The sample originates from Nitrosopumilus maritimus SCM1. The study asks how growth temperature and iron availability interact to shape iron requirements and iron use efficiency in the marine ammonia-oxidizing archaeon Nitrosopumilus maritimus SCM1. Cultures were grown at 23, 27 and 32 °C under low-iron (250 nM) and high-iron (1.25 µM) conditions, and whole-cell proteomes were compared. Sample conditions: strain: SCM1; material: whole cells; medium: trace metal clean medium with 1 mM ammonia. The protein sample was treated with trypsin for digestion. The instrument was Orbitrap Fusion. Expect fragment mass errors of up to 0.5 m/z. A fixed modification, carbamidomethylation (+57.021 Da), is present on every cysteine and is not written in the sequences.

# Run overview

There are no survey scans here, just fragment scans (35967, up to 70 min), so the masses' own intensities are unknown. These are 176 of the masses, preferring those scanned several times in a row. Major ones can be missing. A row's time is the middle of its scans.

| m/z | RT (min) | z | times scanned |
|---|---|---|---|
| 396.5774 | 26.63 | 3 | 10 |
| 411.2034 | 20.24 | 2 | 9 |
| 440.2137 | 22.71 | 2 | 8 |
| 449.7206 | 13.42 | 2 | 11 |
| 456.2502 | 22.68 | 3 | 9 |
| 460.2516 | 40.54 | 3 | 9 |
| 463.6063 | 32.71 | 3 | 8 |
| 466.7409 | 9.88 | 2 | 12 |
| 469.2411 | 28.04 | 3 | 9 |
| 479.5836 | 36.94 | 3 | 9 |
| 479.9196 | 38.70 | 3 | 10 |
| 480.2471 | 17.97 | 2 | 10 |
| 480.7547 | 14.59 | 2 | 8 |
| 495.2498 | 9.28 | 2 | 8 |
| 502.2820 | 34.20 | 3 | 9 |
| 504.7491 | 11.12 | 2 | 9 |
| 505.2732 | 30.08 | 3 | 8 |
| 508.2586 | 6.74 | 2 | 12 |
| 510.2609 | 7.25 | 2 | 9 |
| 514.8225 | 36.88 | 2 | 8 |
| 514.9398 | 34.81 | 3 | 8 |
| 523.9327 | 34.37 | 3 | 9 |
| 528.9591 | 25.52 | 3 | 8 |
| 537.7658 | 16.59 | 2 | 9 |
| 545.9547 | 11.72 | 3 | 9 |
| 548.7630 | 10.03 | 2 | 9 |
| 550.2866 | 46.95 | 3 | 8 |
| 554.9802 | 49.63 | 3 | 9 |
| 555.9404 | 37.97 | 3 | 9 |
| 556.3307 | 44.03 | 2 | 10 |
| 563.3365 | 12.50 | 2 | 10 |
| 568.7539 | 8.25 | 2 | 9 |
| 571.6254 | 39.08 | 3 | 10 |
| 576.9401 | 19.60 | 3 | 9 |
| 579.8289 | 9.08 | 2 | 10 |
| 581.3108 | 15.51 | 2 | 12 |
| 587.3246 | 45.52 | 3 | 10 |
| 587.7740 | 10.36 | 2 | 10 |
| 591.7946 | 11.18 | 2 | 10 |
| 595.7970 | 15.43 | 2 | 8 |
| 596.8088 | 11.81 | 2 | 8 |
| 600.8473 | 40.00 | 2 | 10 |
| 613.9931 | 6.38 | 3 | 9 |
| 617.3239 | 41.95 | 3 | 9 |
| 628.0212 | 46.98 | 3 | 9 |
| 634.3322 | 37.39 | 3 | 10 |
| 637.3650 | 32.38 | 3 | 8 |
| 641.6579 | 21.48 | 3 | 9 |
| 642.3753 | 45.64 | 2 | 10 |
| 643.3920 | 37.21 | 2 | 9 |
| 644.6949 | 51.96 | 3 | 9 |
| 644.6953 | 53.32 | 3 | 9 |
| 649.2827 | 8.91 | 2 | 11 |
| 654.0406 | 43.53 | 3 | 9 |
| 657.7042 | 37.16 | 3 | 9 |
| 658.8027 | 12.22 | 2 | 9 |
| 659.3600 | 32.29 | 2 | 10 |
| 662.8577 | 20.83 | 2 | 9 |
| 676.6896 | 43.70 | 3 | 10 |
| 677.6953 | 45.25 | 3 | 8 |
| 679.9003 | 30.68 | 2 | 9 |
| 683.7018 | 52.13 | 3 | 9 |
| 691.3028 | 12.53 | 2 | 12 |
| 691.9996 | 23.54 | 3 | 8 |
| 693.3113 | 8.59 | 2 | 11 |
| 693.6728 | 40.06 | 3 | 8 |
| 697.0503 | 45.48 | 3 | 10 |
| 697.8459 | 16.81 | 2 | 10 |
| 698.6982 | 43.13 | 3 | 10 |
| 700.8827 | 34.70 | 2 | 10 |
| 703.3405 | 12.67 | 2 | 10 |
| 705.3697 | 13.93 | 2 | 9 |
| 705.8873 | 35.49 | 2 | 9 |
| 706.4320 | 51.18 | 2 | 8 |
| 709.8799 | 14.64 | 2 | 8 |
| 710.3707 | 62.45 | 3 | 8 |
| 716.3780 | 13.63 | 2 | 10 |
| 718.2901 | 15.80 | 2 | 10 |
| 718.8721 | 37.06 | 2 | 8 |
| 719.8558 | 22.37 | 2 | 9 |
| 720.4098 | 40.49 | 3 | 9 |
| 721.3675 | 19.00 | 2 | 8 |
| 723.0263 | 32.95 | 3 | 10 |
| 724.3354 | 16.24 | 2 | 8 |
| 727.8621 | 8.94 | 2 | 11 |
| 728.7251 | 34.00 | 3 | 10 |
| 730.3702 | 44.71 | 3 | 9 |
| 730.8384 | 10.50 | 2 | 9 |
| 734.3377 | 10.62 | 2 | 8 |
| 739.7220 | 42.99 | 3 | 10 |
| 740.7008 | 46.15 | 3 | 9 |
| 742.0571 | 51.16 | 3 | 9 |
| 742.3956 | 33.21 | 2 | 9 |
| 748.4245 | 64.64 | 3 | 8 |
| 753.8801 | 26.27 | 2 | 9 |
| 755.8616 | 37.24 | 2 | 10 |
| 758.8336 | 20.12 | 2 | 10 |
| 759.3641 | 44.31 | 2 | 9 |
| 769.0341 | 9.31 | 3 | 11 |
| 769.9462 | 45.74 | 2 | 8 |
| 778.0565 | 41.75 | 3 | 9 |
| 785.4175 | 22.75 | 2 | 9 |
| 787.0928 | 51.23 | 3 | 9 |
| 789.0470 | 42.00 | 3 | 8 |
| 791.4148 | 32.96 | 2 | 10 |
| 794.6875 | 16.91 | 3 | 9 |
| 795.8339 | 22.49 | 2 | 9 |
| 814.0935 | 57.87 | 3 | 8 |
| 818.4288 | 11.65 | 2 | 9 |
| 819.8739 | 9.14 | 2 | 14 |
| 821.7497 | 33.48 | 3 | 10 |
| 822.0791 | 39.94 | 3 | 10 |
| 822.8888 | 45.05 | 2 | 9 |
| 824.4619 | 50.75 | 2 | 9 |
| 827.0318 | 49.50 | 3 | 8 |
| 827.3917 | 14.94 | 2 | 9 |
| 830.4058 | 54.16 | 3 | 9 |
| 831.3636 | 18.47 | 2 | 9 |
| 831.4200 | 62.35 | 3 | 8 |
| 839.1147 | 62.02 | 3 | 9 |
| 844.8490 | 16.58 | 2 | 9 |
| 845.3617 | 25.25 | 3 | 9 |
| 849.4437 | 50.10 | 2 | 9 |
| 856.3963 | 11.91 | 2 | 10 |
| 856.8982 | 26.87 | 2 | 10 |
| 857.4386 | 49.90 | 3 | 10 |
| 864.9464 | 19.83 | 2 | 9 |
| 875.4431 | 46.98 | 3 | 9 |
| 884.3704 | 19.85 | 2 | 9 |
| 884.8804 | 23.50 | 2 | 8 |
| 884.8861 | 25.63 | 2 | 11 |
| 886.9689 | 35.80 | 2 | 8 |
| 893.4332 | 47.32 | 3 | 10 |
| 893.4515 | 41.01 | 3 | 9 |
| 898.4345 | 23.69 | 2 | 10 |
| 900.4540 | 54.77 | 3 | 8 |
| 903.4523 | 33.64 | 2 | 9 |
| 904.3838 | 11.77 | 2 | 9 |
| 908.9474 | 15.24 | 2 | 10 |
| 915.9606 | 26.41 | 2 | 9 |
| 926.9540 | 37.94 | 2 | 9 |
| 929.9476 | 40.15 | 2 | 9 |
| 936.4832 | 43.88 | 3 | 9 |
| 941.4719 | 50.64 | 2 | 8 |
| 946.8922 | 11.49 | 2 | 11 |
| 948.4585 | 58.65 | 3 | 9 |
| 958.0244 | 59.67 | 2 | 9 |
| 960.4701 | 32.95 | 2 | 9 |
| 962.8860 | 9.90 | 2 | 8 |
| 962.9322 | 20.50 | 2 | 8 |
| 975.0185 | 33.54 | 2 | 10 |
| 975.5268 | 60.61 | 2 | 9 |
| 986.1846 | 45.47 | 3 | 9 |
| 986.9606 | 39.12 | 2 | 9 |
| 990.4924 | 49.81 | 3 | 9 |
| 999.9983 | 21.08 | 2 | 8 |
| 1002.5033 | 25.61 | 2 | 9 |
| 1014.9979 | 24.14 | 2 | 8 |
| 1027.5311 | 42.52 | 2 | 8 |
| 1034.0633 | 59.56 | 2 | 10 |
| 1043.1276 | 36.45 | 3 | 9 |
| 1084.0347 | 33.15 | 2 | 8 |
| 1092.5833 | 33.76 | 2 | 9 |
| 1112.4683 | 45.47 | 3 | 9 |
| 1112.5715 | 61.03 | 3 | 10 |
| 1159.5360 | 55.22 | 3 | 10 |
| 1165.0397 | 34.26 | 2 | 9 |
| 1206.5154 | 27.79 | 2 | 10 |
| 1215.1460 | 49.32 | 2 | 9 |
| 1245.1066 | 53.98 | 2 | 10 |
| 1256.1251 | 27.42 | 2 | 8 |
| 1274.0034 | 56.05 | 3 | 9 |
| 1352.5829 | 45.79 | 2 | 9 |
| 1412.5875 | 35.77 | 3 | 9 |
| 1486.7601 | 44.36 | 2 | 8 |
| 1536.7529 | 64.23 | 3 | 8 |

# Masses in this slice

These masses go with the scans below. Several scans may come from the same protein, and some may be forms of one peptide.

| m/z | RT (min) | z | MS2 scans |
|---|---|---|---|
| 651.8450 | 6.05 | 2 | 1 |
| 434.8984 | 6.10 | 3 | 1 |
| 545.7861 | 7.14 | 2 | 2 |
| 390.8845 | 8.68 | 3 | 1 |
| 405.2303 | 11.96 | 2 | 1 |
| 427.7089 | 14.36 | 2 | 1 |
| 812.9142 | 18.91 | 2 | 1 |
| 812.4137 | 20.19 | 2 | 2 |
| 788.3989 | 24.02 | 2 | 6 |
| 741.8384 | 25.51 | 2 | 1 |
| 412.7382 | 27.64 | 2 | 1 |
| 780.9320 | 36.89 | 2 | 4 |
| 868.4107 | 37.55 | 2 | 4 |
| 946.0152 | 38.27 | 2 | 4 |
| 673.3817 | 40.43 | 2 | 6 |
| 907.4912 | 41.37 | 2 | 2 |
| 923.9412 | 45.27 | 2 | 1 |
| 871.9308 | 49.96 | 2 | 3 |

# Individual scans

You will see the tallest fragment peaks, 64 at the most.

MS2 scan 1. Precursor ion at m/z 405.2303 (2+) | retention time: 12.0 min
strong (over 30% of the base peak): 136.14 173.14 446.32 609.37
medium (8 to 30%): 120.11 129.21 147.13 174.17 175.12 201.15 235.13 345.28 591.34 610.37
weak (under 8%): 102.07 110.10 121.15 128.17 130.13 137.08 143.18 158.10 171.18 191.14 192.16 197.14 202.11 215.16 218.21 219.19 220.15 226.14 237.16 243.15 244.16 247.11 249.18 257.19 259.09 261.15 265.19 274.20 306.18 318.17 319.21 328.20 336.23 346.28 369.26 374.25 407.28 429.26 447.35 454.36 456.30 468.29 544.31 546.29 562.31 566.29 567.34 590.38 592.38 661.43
Peak assignments: y1 +R (175.12), y2 +V (274.20), y3 +A (345.28), y4 +T (446.32), y5 +Y (609.37), b2 +SL (201.15), y1-17 (158.10), y2-17 (257.19), y3-17 (328.20), y4-17 (429.26), y5-18 (591.34), a2 (173.14), a3 (336.23), imm. Y (136.14), y5+i (610.37)
Proposed sequence: SLYTAVR
Probability correct: 0.99
Could also be: none
From: Type 2 DNA topoisomerase 6 subunit B (top6B, A9A3P2)

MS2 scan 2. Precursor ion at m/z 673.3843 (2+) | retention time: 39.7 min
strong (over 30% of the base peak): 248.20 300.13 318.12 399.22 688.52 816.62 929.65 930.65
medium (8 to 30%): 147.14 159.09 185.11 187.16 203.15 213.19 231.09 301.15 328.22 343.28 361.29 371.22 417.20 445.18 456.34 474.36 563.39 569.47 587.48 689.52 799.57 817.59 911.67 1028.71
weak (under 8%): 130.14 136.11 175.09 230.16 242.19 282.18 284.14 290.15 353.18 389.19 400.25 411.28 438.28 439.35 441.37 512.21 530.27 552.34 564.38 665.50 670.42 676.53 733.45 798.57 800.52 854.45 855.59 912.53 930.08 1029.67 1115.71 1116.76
Peak assignments: y1 +K (147.14), y2 +T (248.20), y3 +I (361.29), y4 +I (474.36), y5 +L (587.48), y6 +T (688.52), y7 +Q (816.62), y8 +L (929.65), y9 +V (1028.71), y10 +S (1115.71), b2 +DD (231.09), b3 +S (318.12), b4 +V (417.20), b5 +L (530.27), y1-17 (130.14), y2-18 (230.16), y3-18 (343.28), y5-18 (569.47), y6-18 (670.42), y7-18 (798.57), y7-17 (799.57), y8-18 (911.67), b2-18 (213.19), b3-18 (300.13), b4-18 (399.22), b5-18 (512.21), b8-18 (854.45), b8-17 (855.59), a2 (203.15), a3 (290.15), a4 (389.19), y4-18 or y8-18^2 (456.34), b4-18+i (400.25), y6+i (689.52), y7-17+i (800.52), y7+i (817.59), y9+i (1029.67), y10+i (1116.76)
Proposed sequence: DDSVLQTLIITK
Probability correct: 0.99
Could also be: none
From: Extracellular protein (Nmar_1049, A9A3L3)

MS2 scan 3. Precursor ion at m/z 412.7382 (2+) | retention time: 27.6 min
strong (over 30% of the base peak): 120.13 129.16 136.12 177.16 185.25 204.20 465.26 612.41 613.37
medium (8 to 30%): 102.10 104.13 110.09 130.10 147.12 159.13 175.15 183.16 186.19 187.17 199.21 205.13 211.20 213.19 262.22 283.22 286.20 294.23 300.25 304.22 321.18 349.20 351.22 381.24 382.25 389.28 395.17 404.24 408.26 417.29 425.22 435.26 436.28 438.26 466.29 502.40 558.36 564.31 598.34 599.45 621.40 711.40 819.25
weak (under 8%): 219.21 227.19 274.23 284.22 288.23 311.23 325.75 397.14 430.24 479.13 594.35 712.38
Peak assignments: y1 +K (147.12), y2 +G (204.20), y3 +F (351.22), y4 +G (408.26), y5 +G (465.26), y6 +F (612.41), y7 +V (711.40), b2 +LV (213.19), b4 +FG (417.29), b6 +GF (621.40), y1-18 (129.16), y6-18 (594.35), a2 (185.25), imm. F (120.13), y5+i (466.29), y6+i (613.37), y7+i (712.38)
Proposed sequence: LVFGGFGK
Probability correct: 0.99
Could also be: none
From: Peptidase S8 and S53 subtilisin kexin sedolisin (Nmar_0393, A9A590)

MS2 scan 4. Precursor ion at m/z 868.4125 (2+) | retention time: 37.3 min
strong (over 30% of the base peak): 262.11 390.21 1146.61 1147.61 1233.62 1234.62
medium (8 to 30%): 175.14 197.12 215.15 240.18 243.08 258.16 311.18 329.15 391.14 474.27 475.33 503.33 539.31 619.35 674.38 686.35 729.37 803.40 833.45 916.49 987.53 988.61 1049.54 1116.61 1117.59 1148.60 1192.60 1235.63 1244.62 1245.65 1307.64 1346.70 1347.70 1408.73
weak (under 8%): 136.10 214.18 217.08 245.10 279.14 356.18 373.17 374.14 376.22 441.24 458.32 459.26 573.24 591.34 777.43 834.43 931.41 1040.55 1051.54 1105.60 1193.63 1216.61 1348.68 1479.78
Peak assignments: y1 +R (175.14), y3 +SN (376.22), y4 +Y (539.31), y5 +F (686.35), y6 +F (833.45), y8 +SE (1049.54), y9 +P (1146.61), y10 +S (1233.62), y11 +I (1346.70), b2 +FN (262.11), b3 +Q (390.21), b4 +I (503.33), y10-17 (1216.61), b2-17 (245.10), b3-17 (373.17), b5-17 (573.24), a4 (475.33), imm. Y (136.10), b3+i (391.14), y6+i (834.43), y9+i (1147.61), y10+i (1234.62), y11+i (1347.70)
Proposed sequence: FNQISPSEFFYSNR
Probability correct: 0.99
Could also be: none
From: Type 2 DNA topoisomerase 6 subunit B (top6B, A9A3P2)

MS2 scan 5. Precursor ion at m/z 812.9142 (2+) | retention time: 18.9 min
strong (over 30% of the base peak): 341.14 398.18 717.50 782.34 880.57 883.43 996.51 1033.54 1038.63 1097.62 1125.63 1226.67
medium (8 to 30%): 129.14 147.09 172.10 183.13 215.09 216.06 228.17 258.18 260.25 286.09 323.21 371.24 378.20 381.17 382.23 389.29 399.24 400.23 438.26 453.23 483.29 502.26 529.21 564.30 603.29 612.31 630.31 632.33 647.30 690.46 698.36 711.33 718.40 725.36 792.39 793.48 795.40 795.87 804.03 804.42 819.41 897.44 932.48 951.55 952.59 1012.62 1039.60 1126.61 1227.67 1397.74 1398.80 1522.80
Peak assignments: y1 +K (147.09), y2 +I (260.25), y3 +E (389.29), y4 +I (502.26), y5 +T (603.29), y6 +N (717.50), y7 +Y (880.57), y8 +A (951.55), y9 +S (1038.63), y10 +S (1125.63), y11 +T (1226.67), y13 +GN (1397.74), b2 +IN (228.17), b4 +GN (399.24), y1-18 (129.14), b4-18 (381.17), b5-17 (483.29), a4 or y3-18 (371.24), p-18^2 (804.03), y8+i (952.59), y9+i (1039.60), y10+i (1126.61), y11+i (1227.67), y13+i (1398.80)
Proposed sequence: INGNTSSAYNTIEIK
Probability correct: 0.99
Could also be: none
From: Peptidase S8 and S53 subtilisin kexin sedolisin (Nmar_0393, A9A590)

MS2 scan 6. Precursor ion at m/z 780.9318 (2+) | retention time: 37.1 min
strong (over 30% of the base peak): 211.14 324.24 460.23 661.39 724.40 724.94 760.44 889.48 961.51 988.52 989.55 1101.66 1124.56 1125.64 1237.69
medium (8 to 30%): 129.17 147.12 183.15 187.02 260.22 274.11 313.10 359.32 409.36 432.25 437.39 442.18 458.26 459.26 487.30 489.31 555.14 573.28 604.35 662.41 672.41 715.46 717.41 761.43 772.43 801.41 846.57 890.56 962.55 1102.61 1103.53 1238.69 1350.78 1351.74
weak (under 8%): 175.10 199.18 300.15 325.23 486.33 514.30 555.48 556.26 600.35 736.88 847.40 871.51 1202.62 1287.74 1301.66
Peak assignments: y1 +K (147.12), y2 +L (260.22), y3 +V (359.32), y4 +V (458.26), y5 +D (573.28), y7 +GS (717.41), y8 +E (846.57), y9 +D (961.51), y10 +Y (1124.56), y11 +L (1237.69), y12 +L (1350.78), y13^2 +P (724.40), b2 +IP (211.14), b3 +L (324.24), b4 +L (437.39), b5 +Y (600.35), b6 +D (715.46), b9 +EGS (988.52), b11 +DV (1202.62), b12 +V (1301.66), y1-18 (129.17), y5-18 (555.48), a2 (183.15), a4 (409.36), y8+i (847.40), y9+i (962.55), b9+i (989.55), y10+i (1125.64), y11+i (1238.69), y12+i (1351.74)
Proposed sequence: IPLLYDEGSDVVLK
Probability correct: 0.99
Could also be: none
From: Type 2 DNA topoisomerase 6 subunit B (top6B, A9A3P2)

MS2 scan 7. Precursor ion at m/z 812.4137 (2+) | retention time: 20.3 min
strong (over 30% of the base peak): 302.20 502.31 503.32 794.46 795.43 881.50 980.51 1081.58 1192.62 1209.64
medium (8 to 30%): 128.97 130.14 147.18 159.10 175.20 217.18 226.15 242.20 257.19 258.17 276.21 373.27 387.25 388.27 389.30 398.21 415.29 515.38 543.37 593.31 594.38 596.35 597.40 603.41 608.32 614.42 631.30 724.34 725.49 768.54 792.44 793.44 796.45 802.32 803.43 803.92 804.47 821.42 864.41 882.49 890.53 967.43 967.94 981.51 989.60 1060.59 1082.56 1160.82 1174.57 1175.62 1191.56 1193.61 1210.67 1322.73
Peak assignments: y1 +K (147.18), y3 +NQ (389.30), y4 +N (503.32), y5 +Q (631.30), y6 +Y (794.46), y7 +S (881.50), y8 +V (980.51), y9 +T (1081.58), y10 +Q (1209.64), y11 +I (1322.73), b3 +LGM (302.20), b4 +I (415.29), b5 +Q (543.37), y1-17 (130.14), y2-18 (257.19), y7-17 (864.41), y10-17 (1192.62), b7-18 (725.49), a4 (387.25), a5 (515.38), p-18^2 (803.43), y7+i (882.49), y8+i (981.51), y9+i (1082.56), y10-17+i (1193.61), y10+i (1210.67)
Proposed sequence: LGMIQTVSYQNNQK
Probability correct: 0.99
Could also be: none
From: Nitrilase/cyanide hydratase and apolipoprotein N-acyltransferase (Nmar_0650, A9A3B7)

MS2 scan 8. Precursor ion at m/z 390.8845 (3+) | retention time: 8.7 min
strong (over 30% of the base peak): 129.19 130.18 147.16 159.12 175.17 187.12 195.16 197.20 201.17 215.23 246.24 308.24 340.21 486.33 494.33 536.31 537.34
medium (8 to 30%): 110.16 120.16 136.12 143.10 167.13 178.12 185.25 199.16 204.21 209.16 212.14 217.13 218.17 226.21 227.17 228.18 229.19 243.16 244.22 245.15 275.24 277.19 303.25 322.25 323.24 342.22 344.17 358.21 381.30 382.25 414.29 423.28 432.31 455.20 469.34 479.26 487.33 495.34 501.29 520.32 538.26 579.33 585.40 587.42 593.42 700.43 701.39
Peak assignments: y1 +K (147.16), y2 +K (275.24), y4 +PN (486.33), y5 +V (585.40), y6 +D (700.43), b2 +IE (243.16), b3 +D (358.21), y1-18 (129.19), y4-17 (469.34), b3-18 (340.21), a2 (215.23), y4+i (487.33), y6+i (701.39)
Proposed sequence: IEDLDVPNKK
Probability correct: 0.99
Could also be: none
From: Type 2 DNA topoisomerase 6 subunit B (top6B, A9A3P2)

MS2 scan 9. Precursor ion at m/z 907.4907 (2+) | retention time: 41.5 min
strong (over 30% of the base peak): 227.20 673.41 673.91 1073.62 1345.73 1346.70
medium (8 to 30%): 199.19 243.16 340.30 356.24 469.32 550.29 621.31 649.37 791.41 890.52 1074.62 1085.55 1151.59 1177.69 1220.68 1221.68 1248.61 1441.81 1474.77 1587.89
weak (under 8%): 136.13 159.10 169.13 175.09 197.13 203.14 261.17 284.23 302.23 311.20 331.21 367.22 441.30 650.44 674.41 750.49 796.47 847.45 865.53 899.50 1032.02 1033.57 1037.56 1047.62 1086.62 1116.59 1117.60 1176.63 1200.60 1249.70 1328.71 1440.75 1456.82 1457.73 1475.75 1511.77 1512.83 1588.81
Peak assignments: y2 +NK (261.17), y5 +SSD (550.29), y6 +A (621.31), y8 +GL (791.41), y9 +V (890.52), y10 +F (1037.56), y11 +N (1151.59), y12 +P (1248.61), y13 +P (1345.73), y13^2 (673.41), y14 +E (1474.77), y15 +I (1587.89), b2 +LI (227.20), b3 +I (340.30), b4 +E (469.32), y2-18 (243.16), y13-17 (1328.71), y14-18 (1456.82), b11-17 (1176.63), a2 (199.19), a4 (441.30), y12+i (1249.70), y13+i (1346.70), y14+i (1475.75), y15+i (1588.81)
Proposed sequence: LIIEPPNFVGLASSDNK
Probability correct: 0.99
Could also be: none
From: Peptidase S8 and S53 subtilisin kexin sedolisin (Nmar_0393, A9A590)

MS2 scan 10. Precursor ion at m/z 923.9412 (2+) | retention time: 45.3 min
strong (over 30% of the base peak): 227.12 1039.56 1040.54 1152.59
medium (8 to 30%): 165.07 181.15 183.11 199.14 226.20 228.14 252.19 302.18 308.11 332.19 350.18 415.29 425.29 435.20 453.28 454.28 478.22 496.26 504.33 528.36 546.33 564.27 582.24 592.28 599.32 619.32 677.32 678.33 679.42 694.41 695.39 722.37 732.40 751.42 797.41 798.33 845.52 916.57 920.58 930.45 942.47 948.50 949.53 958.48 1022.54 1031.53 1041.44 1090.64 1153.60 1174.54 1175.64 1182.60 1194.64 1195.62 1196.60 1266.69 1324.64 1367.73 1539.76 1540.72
Peak assignments: y4 (504.33), y8 (942.47), y9 +P (1039.56), y10 +I (1152.59), b3 +DFS (350.18), b5 +MT (582.24), b6 +I (695.39), y6-17 (797.41), y9-17 (1022.54), b3-18 (332.19), b5-18 (564.27), b6-18 (677.32), a4 (453.28), b6-18+i (678.33), y6-17+i (798.33), y9+i (1040.54), y10+i (1153.60)
Proposed sequence: DFSMTIIPGAFYENNK
Probability correct: 0.90
Could also be: none
From: Nitrilase/cyanide hydratase and apolipoprotein N-acyltransferase (Nmar_0650, A9A3B7)

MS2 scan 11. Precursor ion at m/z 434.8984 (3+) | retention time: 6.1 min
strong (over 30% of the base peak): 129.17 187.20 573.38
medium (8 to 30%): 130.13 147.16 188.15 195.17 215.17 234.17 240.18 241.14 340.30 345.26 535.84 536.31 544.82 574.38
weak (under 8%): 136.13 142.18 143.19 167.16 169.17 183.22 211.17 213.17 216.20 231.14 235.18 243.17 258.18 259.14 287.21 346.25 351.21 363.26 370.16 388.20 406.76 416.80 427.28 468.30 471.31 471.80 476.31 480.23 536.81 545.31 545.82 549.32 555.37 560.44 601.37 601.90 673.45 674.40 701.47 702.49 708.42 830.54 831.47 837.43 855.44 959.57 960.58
Peak assignments: y1 +K (147.16), y2 +S (234.17), y3 +E (363.26), y4 +I (476.31), y5 +P (573.38), y5^2 (287.21), y6 +K (701.47), y6^2 (351.21), y7 +E (830.54), y8 +E (959.57), y9^2 +E (544.82), y10^2 +I (601.37), b2 +TI (215.17), y1-18 (129.17), y3-18 (345.26), y5-18 (555.37), a2 (187.20), y5+i (574.38), y6+i (702.49), y7+i (831.47), y8+i (960.58)
Proposed sequence: TIEEEKPIESK
Probability correct: 0.99
Could also be: none
From: Type 2 DNA topoisomerase 6 subunit B (top6B, A9A3P2)

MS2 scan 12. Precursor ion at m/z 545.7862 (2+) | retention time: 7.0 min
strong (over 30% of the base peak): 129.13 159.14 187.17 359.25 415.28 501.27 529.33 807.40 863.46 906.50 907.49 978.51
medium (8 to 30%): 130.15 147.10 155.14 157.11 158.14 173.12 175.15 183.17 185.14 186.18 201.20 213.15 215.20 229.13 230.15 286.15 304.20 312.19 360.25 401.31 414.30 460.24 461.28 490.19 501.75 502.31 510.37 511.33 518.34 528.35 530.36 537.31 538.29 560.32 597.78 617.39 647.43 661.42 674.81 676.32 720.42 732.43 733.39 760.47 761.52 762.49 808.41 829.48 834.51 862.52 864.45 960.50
Peak assignments: y1 +K (147.10), y3 +PD (359.25), y4 +T (460.24), y8 (862.52), b2 +ID (229.13), b7 (732.43), b8 +P (829.48), y1-18 (129.13), y9-17 (960.50), b3-18 (312.19), a2 (201.20)
Proposed sequence: IDTTTVTPDK
Probability correct: 0.90
Could also be: none
From: Peptidase S8 and S53 subtilisin kexin sedolisin (Nmar_0393, A9A590)

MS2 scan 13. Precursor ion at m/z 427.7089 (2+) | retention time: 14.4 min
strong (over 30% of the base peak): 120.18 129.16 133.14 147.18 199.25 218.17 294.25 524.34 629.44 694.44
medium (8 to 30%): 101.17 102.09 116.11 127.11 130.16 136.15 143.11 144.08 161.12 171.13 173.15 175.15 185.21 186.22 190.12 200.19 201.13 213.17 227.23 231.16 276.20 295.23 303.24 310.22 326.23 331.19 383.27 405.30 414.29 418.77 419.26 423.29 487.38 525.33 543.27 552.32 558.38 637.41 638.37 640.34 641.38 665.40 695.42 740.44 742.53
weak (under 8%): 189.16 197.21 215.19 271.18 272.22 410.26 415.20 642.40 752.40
Peak assignments: y1 +K (147.18), y2 +F (294.25), y3 +E (423.29), y4 +T (524.34), y5 +L (637.41), y6 +G (694.44), b2 +CG (218.17), b3 +L (331.19), y1-18 (129.16), y2-18 (276.20), y3-18 (405.30), b4-18 (414.29), b5-18 (543.27), a1 (133.14), a2 (190.12), a3 (303.24), p-18^2 (418.77), imm. F (120.18), y4+i (525.33), y5+i (638.37), y6+i (695.42)
Proposed sequence: CGLTEFK
Probability correct: 0.99
Could also be: none
From: Small ribosomal subunit protein eS31 (rps27ae, A9A217)

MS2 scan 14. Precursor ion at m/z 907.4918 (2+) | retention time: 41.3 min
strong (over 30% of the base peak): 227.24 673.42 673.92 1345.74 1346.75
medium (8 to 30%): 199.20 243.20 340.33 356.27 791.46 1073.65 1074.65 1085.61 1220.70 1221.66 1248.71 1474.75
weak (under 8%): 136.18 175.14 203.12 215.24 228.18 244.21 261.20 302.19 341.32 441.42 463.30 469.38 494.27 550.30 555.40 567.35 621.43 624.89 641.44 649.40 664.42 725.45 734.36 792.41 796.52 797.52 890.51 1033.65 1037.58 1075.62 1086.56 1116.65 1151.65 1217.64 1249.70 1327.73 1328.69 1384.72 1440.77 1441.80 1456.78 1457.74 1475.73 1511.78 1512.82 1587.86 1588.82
Same precursor as scan 9 and at about the same time. Shared peaks include that scan's y9, y10, y11, y12, y13, y13^2, y14 and y15.
Peak assignments: y2 +NK (261.20), y4 +SD (463.30), y5 +S (550.30), y6 +A (621.43), y7 +L (734.36), y8 +G (791.46), y9 +V (890.51), y10 +F (1037.58), y11 +N (1151.65), y12 +P (1248.71), y12^2 (624.89), y13 +P (1345.74), y13^2 (673.42), y14 +E (1474.75), y15 +I (1587.86), b2 +LI (227.24), b3 +I (340.33), b4 +E (469.38), y2-18 (243.20), y11-18^2 (567.35), y13-18 (1327.73), y13-17 (1328.69), y13-18^2 (664.42), y14-18 (1456.78), a2 (199.20), a4 (441.42), y8+i (792.41), y12+i (1249.70), y13+i (1346.75), y14+i (1475.73), y15+i (1588.82)
Proposed sequence: LIIEPPNFVGLASSDNK
Probability correct: 0.99
Could also be: none
From: Peptidase S8 and S53 subtilisin kexin sedolisin (Nmar_0393, A9A590)

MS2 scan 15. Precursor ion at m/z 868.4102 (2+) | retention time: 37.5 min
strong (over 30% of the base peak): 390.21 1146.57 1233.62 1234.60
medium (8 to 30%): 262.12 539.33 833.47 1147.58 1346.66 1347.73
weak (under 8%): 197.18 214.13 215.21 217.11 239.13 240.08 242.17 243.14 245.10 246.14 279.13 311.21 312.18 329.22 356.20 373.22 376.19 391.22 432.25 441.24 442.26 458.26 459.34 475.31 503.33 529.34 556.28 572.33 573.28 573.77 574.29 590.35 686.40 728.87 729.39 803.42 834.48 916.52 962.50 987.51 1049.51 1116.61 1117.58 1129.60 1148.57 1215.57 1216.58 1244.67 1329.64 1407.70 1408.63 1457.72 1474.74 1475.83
Same precursor as scan 4 and at about the same time. Recurring here: scan 4's y3, y4, y5, y6, y8, y9, y10 and y11.
Peak assignments: y3 +SNR (376.19), y4 +Y (539.33), y5 +F (686.40), y6 +F (833.47), y7 +E (962.50), y8 +S (1049.51), y9 +P (1146.57), y9^2 (573.77), y10 +S (1233.62), y11 +I (1346.66), y12 +Q (1474.74), b2 +FN (262.12), b3 +Q (390.21), b4 +I (503.33), b5 +S (590.35), y9-17 (1129.60), y10-18 (1215.57), y10-17 (1216.58), y11-17 (1329.64), y12-17 (1457.72), b2-17 (245.10), b3-17 (373.22), b5-18 (572.33), b5-17 (573.28), a4 (475.31), b3+i (391.22), y6+i (834.48), y9+i (1147.58), y10+i (1234.60), y11+i (1347.73), y12+i (1475.83)
Proposed sequence: FNQISPSEFFYSNR
Probability correct: 0.99
Could also be: none
From: Type 2 DNA topoisomerase 6 subunit B (top6B, A9A3P2)

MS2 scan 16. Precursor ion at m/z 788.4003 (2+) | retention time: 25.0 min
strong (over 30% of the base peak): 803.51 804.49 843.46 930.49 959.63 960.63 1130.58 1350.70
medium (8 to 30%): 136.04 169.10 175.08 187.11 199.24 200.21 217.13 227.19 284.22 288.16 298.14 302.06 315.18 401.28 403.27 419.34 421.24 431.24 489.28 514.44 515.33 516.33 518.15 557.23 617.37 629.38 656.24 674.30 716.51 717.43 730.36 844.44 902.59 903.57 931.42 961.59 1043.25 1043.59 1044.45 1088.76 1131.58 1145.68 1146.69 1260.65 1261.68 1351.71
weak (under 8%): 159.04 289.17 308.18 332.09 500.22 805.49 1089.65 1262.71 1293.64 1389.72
Peak assignments: y1 +R (175.08), y3 +II (401.28), y4 +L (514.44), y5 +D (629.38), y6 +S (716.51), y7 +S (803.51), y8 +V (902.59), y9 +G (959.63), y10 +E (1088.76), y11 +G (1145.68), y12 +D (1260.65), y13 +E (1389.72), b2 +VS (187.11), b4 +ED (431.24), b6 +GE (617.37), b7 +G (674.30), b2-18 (169.10), b3-18 (298.14), b7-18 (656.24), a2 (159.04), a4 (403.27), a3 or y2 (288.16), y6+i (717.43), y7+i (804.49), y9+i (960.63), y10+i (1089.65), y11+i (1146.69)
Proposed sequence: VSEDGEGVSSDLIIR
Probability correct: 0.99
Could also be: none
From: Peptidase S8 and S53 subtilisin kexin sedolisin (Nmar_0393, A9A590)

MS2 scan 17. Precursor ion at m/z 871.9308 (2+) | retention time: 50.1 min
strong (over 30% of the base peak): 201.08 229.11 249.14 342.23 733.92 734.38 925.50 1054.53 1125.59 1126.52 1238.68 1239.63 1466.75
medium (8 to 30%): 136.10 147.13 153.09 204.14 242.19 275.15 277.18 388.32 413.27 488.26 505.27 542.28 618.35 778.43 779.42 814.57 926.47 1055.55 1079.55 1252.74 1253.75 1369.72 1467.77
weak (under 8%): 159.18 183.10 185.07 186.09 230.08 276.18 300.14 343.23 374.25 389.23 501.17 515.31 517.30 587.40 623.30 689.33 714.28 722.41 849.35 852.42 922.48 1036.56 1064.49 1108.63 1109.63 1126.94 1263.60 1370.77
Peak assignments: y1 +K (147.13), y2 +G (204.14), y3 +A (275.15), y4 +L (388.32), y5 +E (517.30), y7 +CT (778.43), y8 +F (925.50), y9 +E (1054.53), y10 +A (1125.59), y11 +I (1238.68), y12 +M (1369.72), y13 +P (1466.75), y13^2 (733.92), b2 +YI (277.18), b3 +P (374.25), b4 +M (505.27), b6 +IA (689.33), y2-18 (186.09), y9-18 (1036.56), b4-17 (488.26), a2 (249.14), y6 or b5 (618.35), y7+i (779.42), y8+i (926.47), y9+i (1055.55), y10+i (1126.52), y11+i (1239.63), y12+i (1370.77), y13+i (1467.77)
Proposed sequence: YIPMIAEFCTELAGK
Probability correct: 0.99
Could also be: none
From: Type 2 DNA topoisomerase 6 subunit B (top6B, A9A3P2)

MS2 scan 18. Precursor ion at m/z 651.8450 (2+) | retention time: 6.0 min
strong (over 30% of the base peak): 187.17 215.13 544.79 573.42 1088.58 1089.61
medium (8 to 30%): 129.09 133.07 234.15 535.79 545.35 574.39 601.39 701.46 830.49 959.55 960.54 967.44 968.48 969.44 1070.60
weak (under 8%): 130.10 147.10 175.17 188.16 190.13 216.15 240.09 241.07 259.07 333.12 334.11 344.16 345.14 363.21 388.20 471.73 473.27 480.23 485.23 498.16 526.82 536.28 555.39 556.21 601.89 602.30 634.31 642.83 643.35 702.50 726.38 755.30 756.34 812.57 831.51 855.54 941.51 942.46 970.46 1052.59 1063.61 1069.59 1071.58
Same neutral mass as scan 11, at another charge and at about the same time. Shared peaks include scan 11's y2, y3, y5, y6, y7, y8, y9^2 and y10^2.
Peak assignments: y1 +K (147.10), y2 +S (234.15), y3 +E (363.21), y5 +PI (573.42), y6 +K (701.46), y7 +E (830.49), y8 +E (959.55), y9 +E (1088.58), y9^2 (544.79), y10^2 +I (601.39), b2 +TI (215.13), b3 +E (344.16), b4 +E (473.27), b5 +E (602.30), b9 (1069.59), y1-18 (129.09), y3-18 (345.14), y5-18 (555.39), y7-18 (812.57), y8-18 (941.51), y8-17 (942.46), y9-18 (1070.60), b9-17 (1052.59), a2 (187.17), p-18^2 (642.83), y5+i (574.39), y7+i (831.51), y8+i (960.54), y9+i (1089.61)
Proposed sequence: TIEEEKPIESK
Probability correct: 0.99
Could also be: none
From: Type 2 DNA topoisomerase 6 subunit B (top6B, A9A3P2)

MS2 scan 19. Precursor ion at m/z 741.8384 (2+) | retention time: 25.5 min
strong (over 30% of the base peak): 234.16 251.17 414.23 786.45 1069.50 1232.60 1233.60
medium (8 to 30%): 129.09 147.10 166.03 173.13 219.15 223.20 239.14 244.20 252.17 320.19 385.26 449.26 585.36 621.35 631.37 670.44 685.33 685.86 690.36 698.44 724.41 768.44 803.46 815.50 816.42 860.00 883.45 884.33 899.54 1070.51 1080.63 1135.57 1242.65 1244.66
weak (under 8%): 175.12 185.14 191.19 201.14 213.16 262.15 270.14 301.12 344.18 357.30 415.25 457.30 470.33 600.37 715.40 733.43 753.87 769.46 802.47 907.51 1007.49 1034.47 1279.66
Peak assignments: y1 +K (147.10), y2 +S (234.16), y4 +SQ (449.26), y6 +GD (621.35), y7 +F (768.44), y8 +D (883.45), y9 +W (1069.50), y10 +Y (1232.60), y11^2 +H (685.33), b2 +LH (251.17), b3 +Y (414.23), b4 +W (600.37), b5 +D (715.40), b8 +FGD (1034.47), y1-18 (129.09), y3-18 (344.18), a2 (223.20), b3+i (415.25), y7+i (769.46), y8+i (884.33), y9+i (1070.51), y10+i (1233.60)
Proposed sequence: LHYWDFGDSQSK
Probability correct: 0.99
Could also be: none
From: Type 2 DNA topoisomerase 6 subunit B (top6B, A9A3P2)

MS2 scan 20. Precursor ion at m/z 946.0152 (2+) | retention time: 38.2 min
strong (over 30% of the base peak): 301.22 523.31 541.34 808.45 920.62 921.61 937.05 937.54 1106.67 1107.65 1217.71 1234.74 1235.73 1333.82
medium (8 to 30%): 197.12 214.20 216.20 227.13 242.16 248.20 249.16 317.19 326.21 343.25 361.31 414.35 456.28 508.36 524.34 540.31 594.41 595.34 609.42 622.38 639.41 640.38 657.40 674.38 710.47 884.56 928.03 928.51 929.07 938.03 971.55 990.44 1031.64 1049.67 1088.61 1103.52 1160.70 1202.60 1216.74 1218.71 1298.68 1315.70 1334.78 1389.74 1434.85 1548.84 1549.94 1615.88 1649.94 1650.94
Peak assignments: y2 +TK (248.20), y3 +L (361.31), y4 +F (508.36), y5 +T (609.42), y6 +T (710.47), y8 +PL (920.62), y9 +E (1049.67), y10 +G (1106.67), y11 +Q (1234.74), y12 +V (1333.82), y13 +T (1434.85), y14 +N (1548.84), y15 +T (1649.94), b2 +QL (242.16), b3 +T (343.25), b6 +NTV (657.40), b9 +QGE (971.55), y9-18 (1031.64), y10-18 (1088.61), y11-18 (1216.74), y11-17 (1217.71), b3-17 (326.21), b5-18 (540.31), b5-17 (541.34), b6-18 (639.41), a2 (214.20), a15 (1615.88), p-18^2 (937.05), y8+i (921.61), y10+i (1107.65), y11-17+i (1218.71), y11+i (1235.73), y12+i (1334.78), y14+i (1549.94), y15+i (1650.94)
Proposed sequence: QLTNTVQGEPLTTFLTK
Probability correct: 0.99
Could also be: none
From: Type 2 DNA topoisomerase 6 subunit B (top6B, A9A3P2)

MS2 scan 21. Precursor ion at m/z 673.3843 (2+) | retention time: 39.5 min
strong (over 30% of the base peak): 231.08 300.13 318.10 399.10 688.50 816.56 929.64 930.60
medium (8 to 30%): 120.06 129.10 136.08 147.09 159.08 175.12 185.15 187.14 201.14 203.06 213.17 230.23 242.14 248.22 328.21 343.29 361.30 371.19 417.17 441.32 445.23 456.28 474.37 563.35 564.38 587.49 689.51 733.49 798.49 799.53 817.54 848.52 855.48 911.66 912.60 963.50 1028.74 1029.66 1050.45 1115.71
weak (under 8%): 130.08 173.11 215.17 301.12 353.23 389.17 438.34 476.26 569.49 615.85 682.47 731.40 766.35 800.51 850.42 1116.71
The same precursor as scan 2 and at about the same time. Recurring here: scan 2's y3, y4, y5, y6, y7, y8, y9 and y10.
Peak assignments: y1 +K (147.09), y2 +T (248.22), y3 +I (361.30), y4 +I (474.37), y5 +L (587.49), y6 +T (688.50), y7 +Q (816.56), y8 +L (929.64), y9 +V (1028.74), y10 +S (1115.71), y11^2 +D (615.85), b2 +DD (231.08), b3 +S (318.10), b4 +V (417.17), y1-18 (129.10), y2-18 (230.23), y3-18 (343.29), y5-18 (569.49), y7-17 (799.53), y8-18 (911.66), y8-17 (912.60), b2-18 (213.17), b3-18 (300.13), b4-18 (399.10), b8-17 (855.48), a2 (203.06), a4 (389.17), a7 (731.40), y6+i (689.51), y7-17+i (800.51), y7+i (817.54), y8+i (930.60), y9+i (1029.66), y10+i (1116.71)
Proposed sequence: DDSVLQTLIITK
Probability correct: 0.99
Could also be: none
From: Extracellular protein (Nmar_1049, A9A3L3)

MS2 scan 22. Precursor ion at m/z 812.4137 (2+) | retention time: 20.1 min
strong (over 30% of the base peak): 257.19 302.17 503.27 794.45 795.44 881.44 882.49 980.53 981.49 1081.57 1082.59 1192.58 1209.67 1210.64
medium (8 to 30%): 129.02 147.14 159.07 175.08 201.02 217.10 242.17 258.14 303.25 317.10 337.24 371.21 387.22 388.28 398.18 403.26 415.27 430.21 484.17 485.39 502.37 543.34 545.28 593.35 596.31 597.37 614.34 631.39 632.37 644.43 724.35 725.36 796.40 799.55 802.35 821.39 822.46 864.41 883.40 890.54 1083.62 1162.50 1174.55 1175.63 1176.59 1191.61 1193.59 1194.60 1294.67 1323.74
The same precursor as scan 7 and at about the same time. Recurring here: scan 7's y1, y4, y5, y6, y7, y8, y9 and y10.
Peak assignments: y1 +K (147.14), y4 +NNQ (503.27), y5 +Q (631.39), y6 +Y (794.45), y7 +S (881.44), y8 +V (980.53), y9 +T (1081.57), y10 +Q (1209.67), b3 +LGM (302.17), b4 +I (415.27), b5 +Q (543.34), b6 +T (644.43), y2-18 (257.19), y3-18 (371.21), y5-17 (614.34), y7-17 (864.41), y10-18 (1191.61), y10-17 (1192.58), b7-18 (725.36), a4 (387.22), y7+i (882.49), y9+i (1082.59), y10-17+i (1193.59)
Proposed sequence: LGMIQTVSYQNNQK
Probability correct: 0.99
Could also be: none
From: Nitrilase/cyanide hydratase and apolipoprotein N-acyltransferase (Nmar_0650, A9A3B7)

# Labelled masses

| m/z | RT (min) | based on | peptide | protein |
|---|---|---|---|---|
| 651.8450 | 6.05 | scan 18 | TIEEEKPIESK | top6B |
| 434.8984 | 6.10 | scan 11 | TIEEEKPIESK | top6B |
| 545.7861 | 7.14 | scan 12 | IDTTTVTPDK | Peptidase S8 and S53 subtilisin kexin sedolisin (A9A590) |
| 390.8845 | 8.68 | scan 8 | IEDLDVPNKK | top6B |
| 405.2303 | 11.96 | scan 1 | SLYTAVR | top6B |
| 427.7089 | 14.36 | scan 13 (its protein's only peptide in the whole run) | CGLTEFK | rps27ae (rests on one peptide) |
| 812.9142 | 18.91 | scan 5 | INGNTSSAYNTIEIK | Peptidase S8 and S53 subtilisin kexin sedolisin (A9A590) |
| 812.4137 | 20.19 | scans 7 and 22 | LGMIQTVSYQNNQK | Nitrilase/cyanide hydratase and apolipoprotein N-acyltransferase (A9A3B7) |
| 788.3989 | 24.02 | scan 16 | VSEDGEGVSSDLIIR | Peptidase S8 and S53 subtilisin kexin sedolisin (A9A590) |
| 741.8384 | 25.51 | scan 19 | LHYWDFGDSQSK | top6B |
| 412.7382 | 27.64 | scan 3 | LVFGGFGK | Peptidase S8 and S53 subtilisin kexin sedolisin (A9A590) |
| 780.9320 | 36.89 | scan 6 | IPLLYDEGSDVVLK | top6B |
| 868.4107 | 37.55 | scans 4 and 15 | FNQISPSEFFYSNR | top6B |
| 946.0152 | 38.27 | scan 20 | QLTNTVQGEPLTTFLTK | top6B |
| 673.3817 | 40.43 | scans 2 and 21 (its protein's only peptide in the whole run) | DDSVLQTLIITK | Extracellular protein (A9A3L3) (rests on one peptide) |
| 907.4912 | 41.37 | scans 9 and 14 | LIIEPPNFVGLASSDNK | Peptidase S8 and S53 subtilisin kexin sedolisin (A9A590) |
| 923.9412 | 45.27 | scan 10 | DFSMTIIPGAFYENNK | Nitrilase/cyanide hydratase and apolipoprotein N-acyltransferase (A9A3B7) |
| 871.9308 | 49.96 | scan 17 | YIPMIAEFCTELAGK | top6B |

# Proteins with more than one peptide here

- Scans 1, 4, 6, 8, 11, 15, 17, 18, 19 and 20: 8 peptides of Type 2 DNA topoisomerase 6 subunit B (top6B, A9A3P2). These scans cover residues 8-21, 32-38, 317-338, 351-367, 483-496, 579-593 and 616-626 of its 626 residues.
- Scans 3, 5, 9, 12, 14 and 16: 5 peptides of Peptidase S8 and S53 subtilisin kexin sedolisin (Nmar_0393, A9A590). These scans cover residues 113-127, 234-241, 450-466, 580-589 and 609-623 of its 660 residues.
- Scans 7, 10 and 22: 2 peptides of Nitrilase/cyanide hydratase and apolipoprotein N-acyltransferase (Nmar_0650, A9A3B7). These scans cover residues 4-17 and 65-80 of its 245 residues.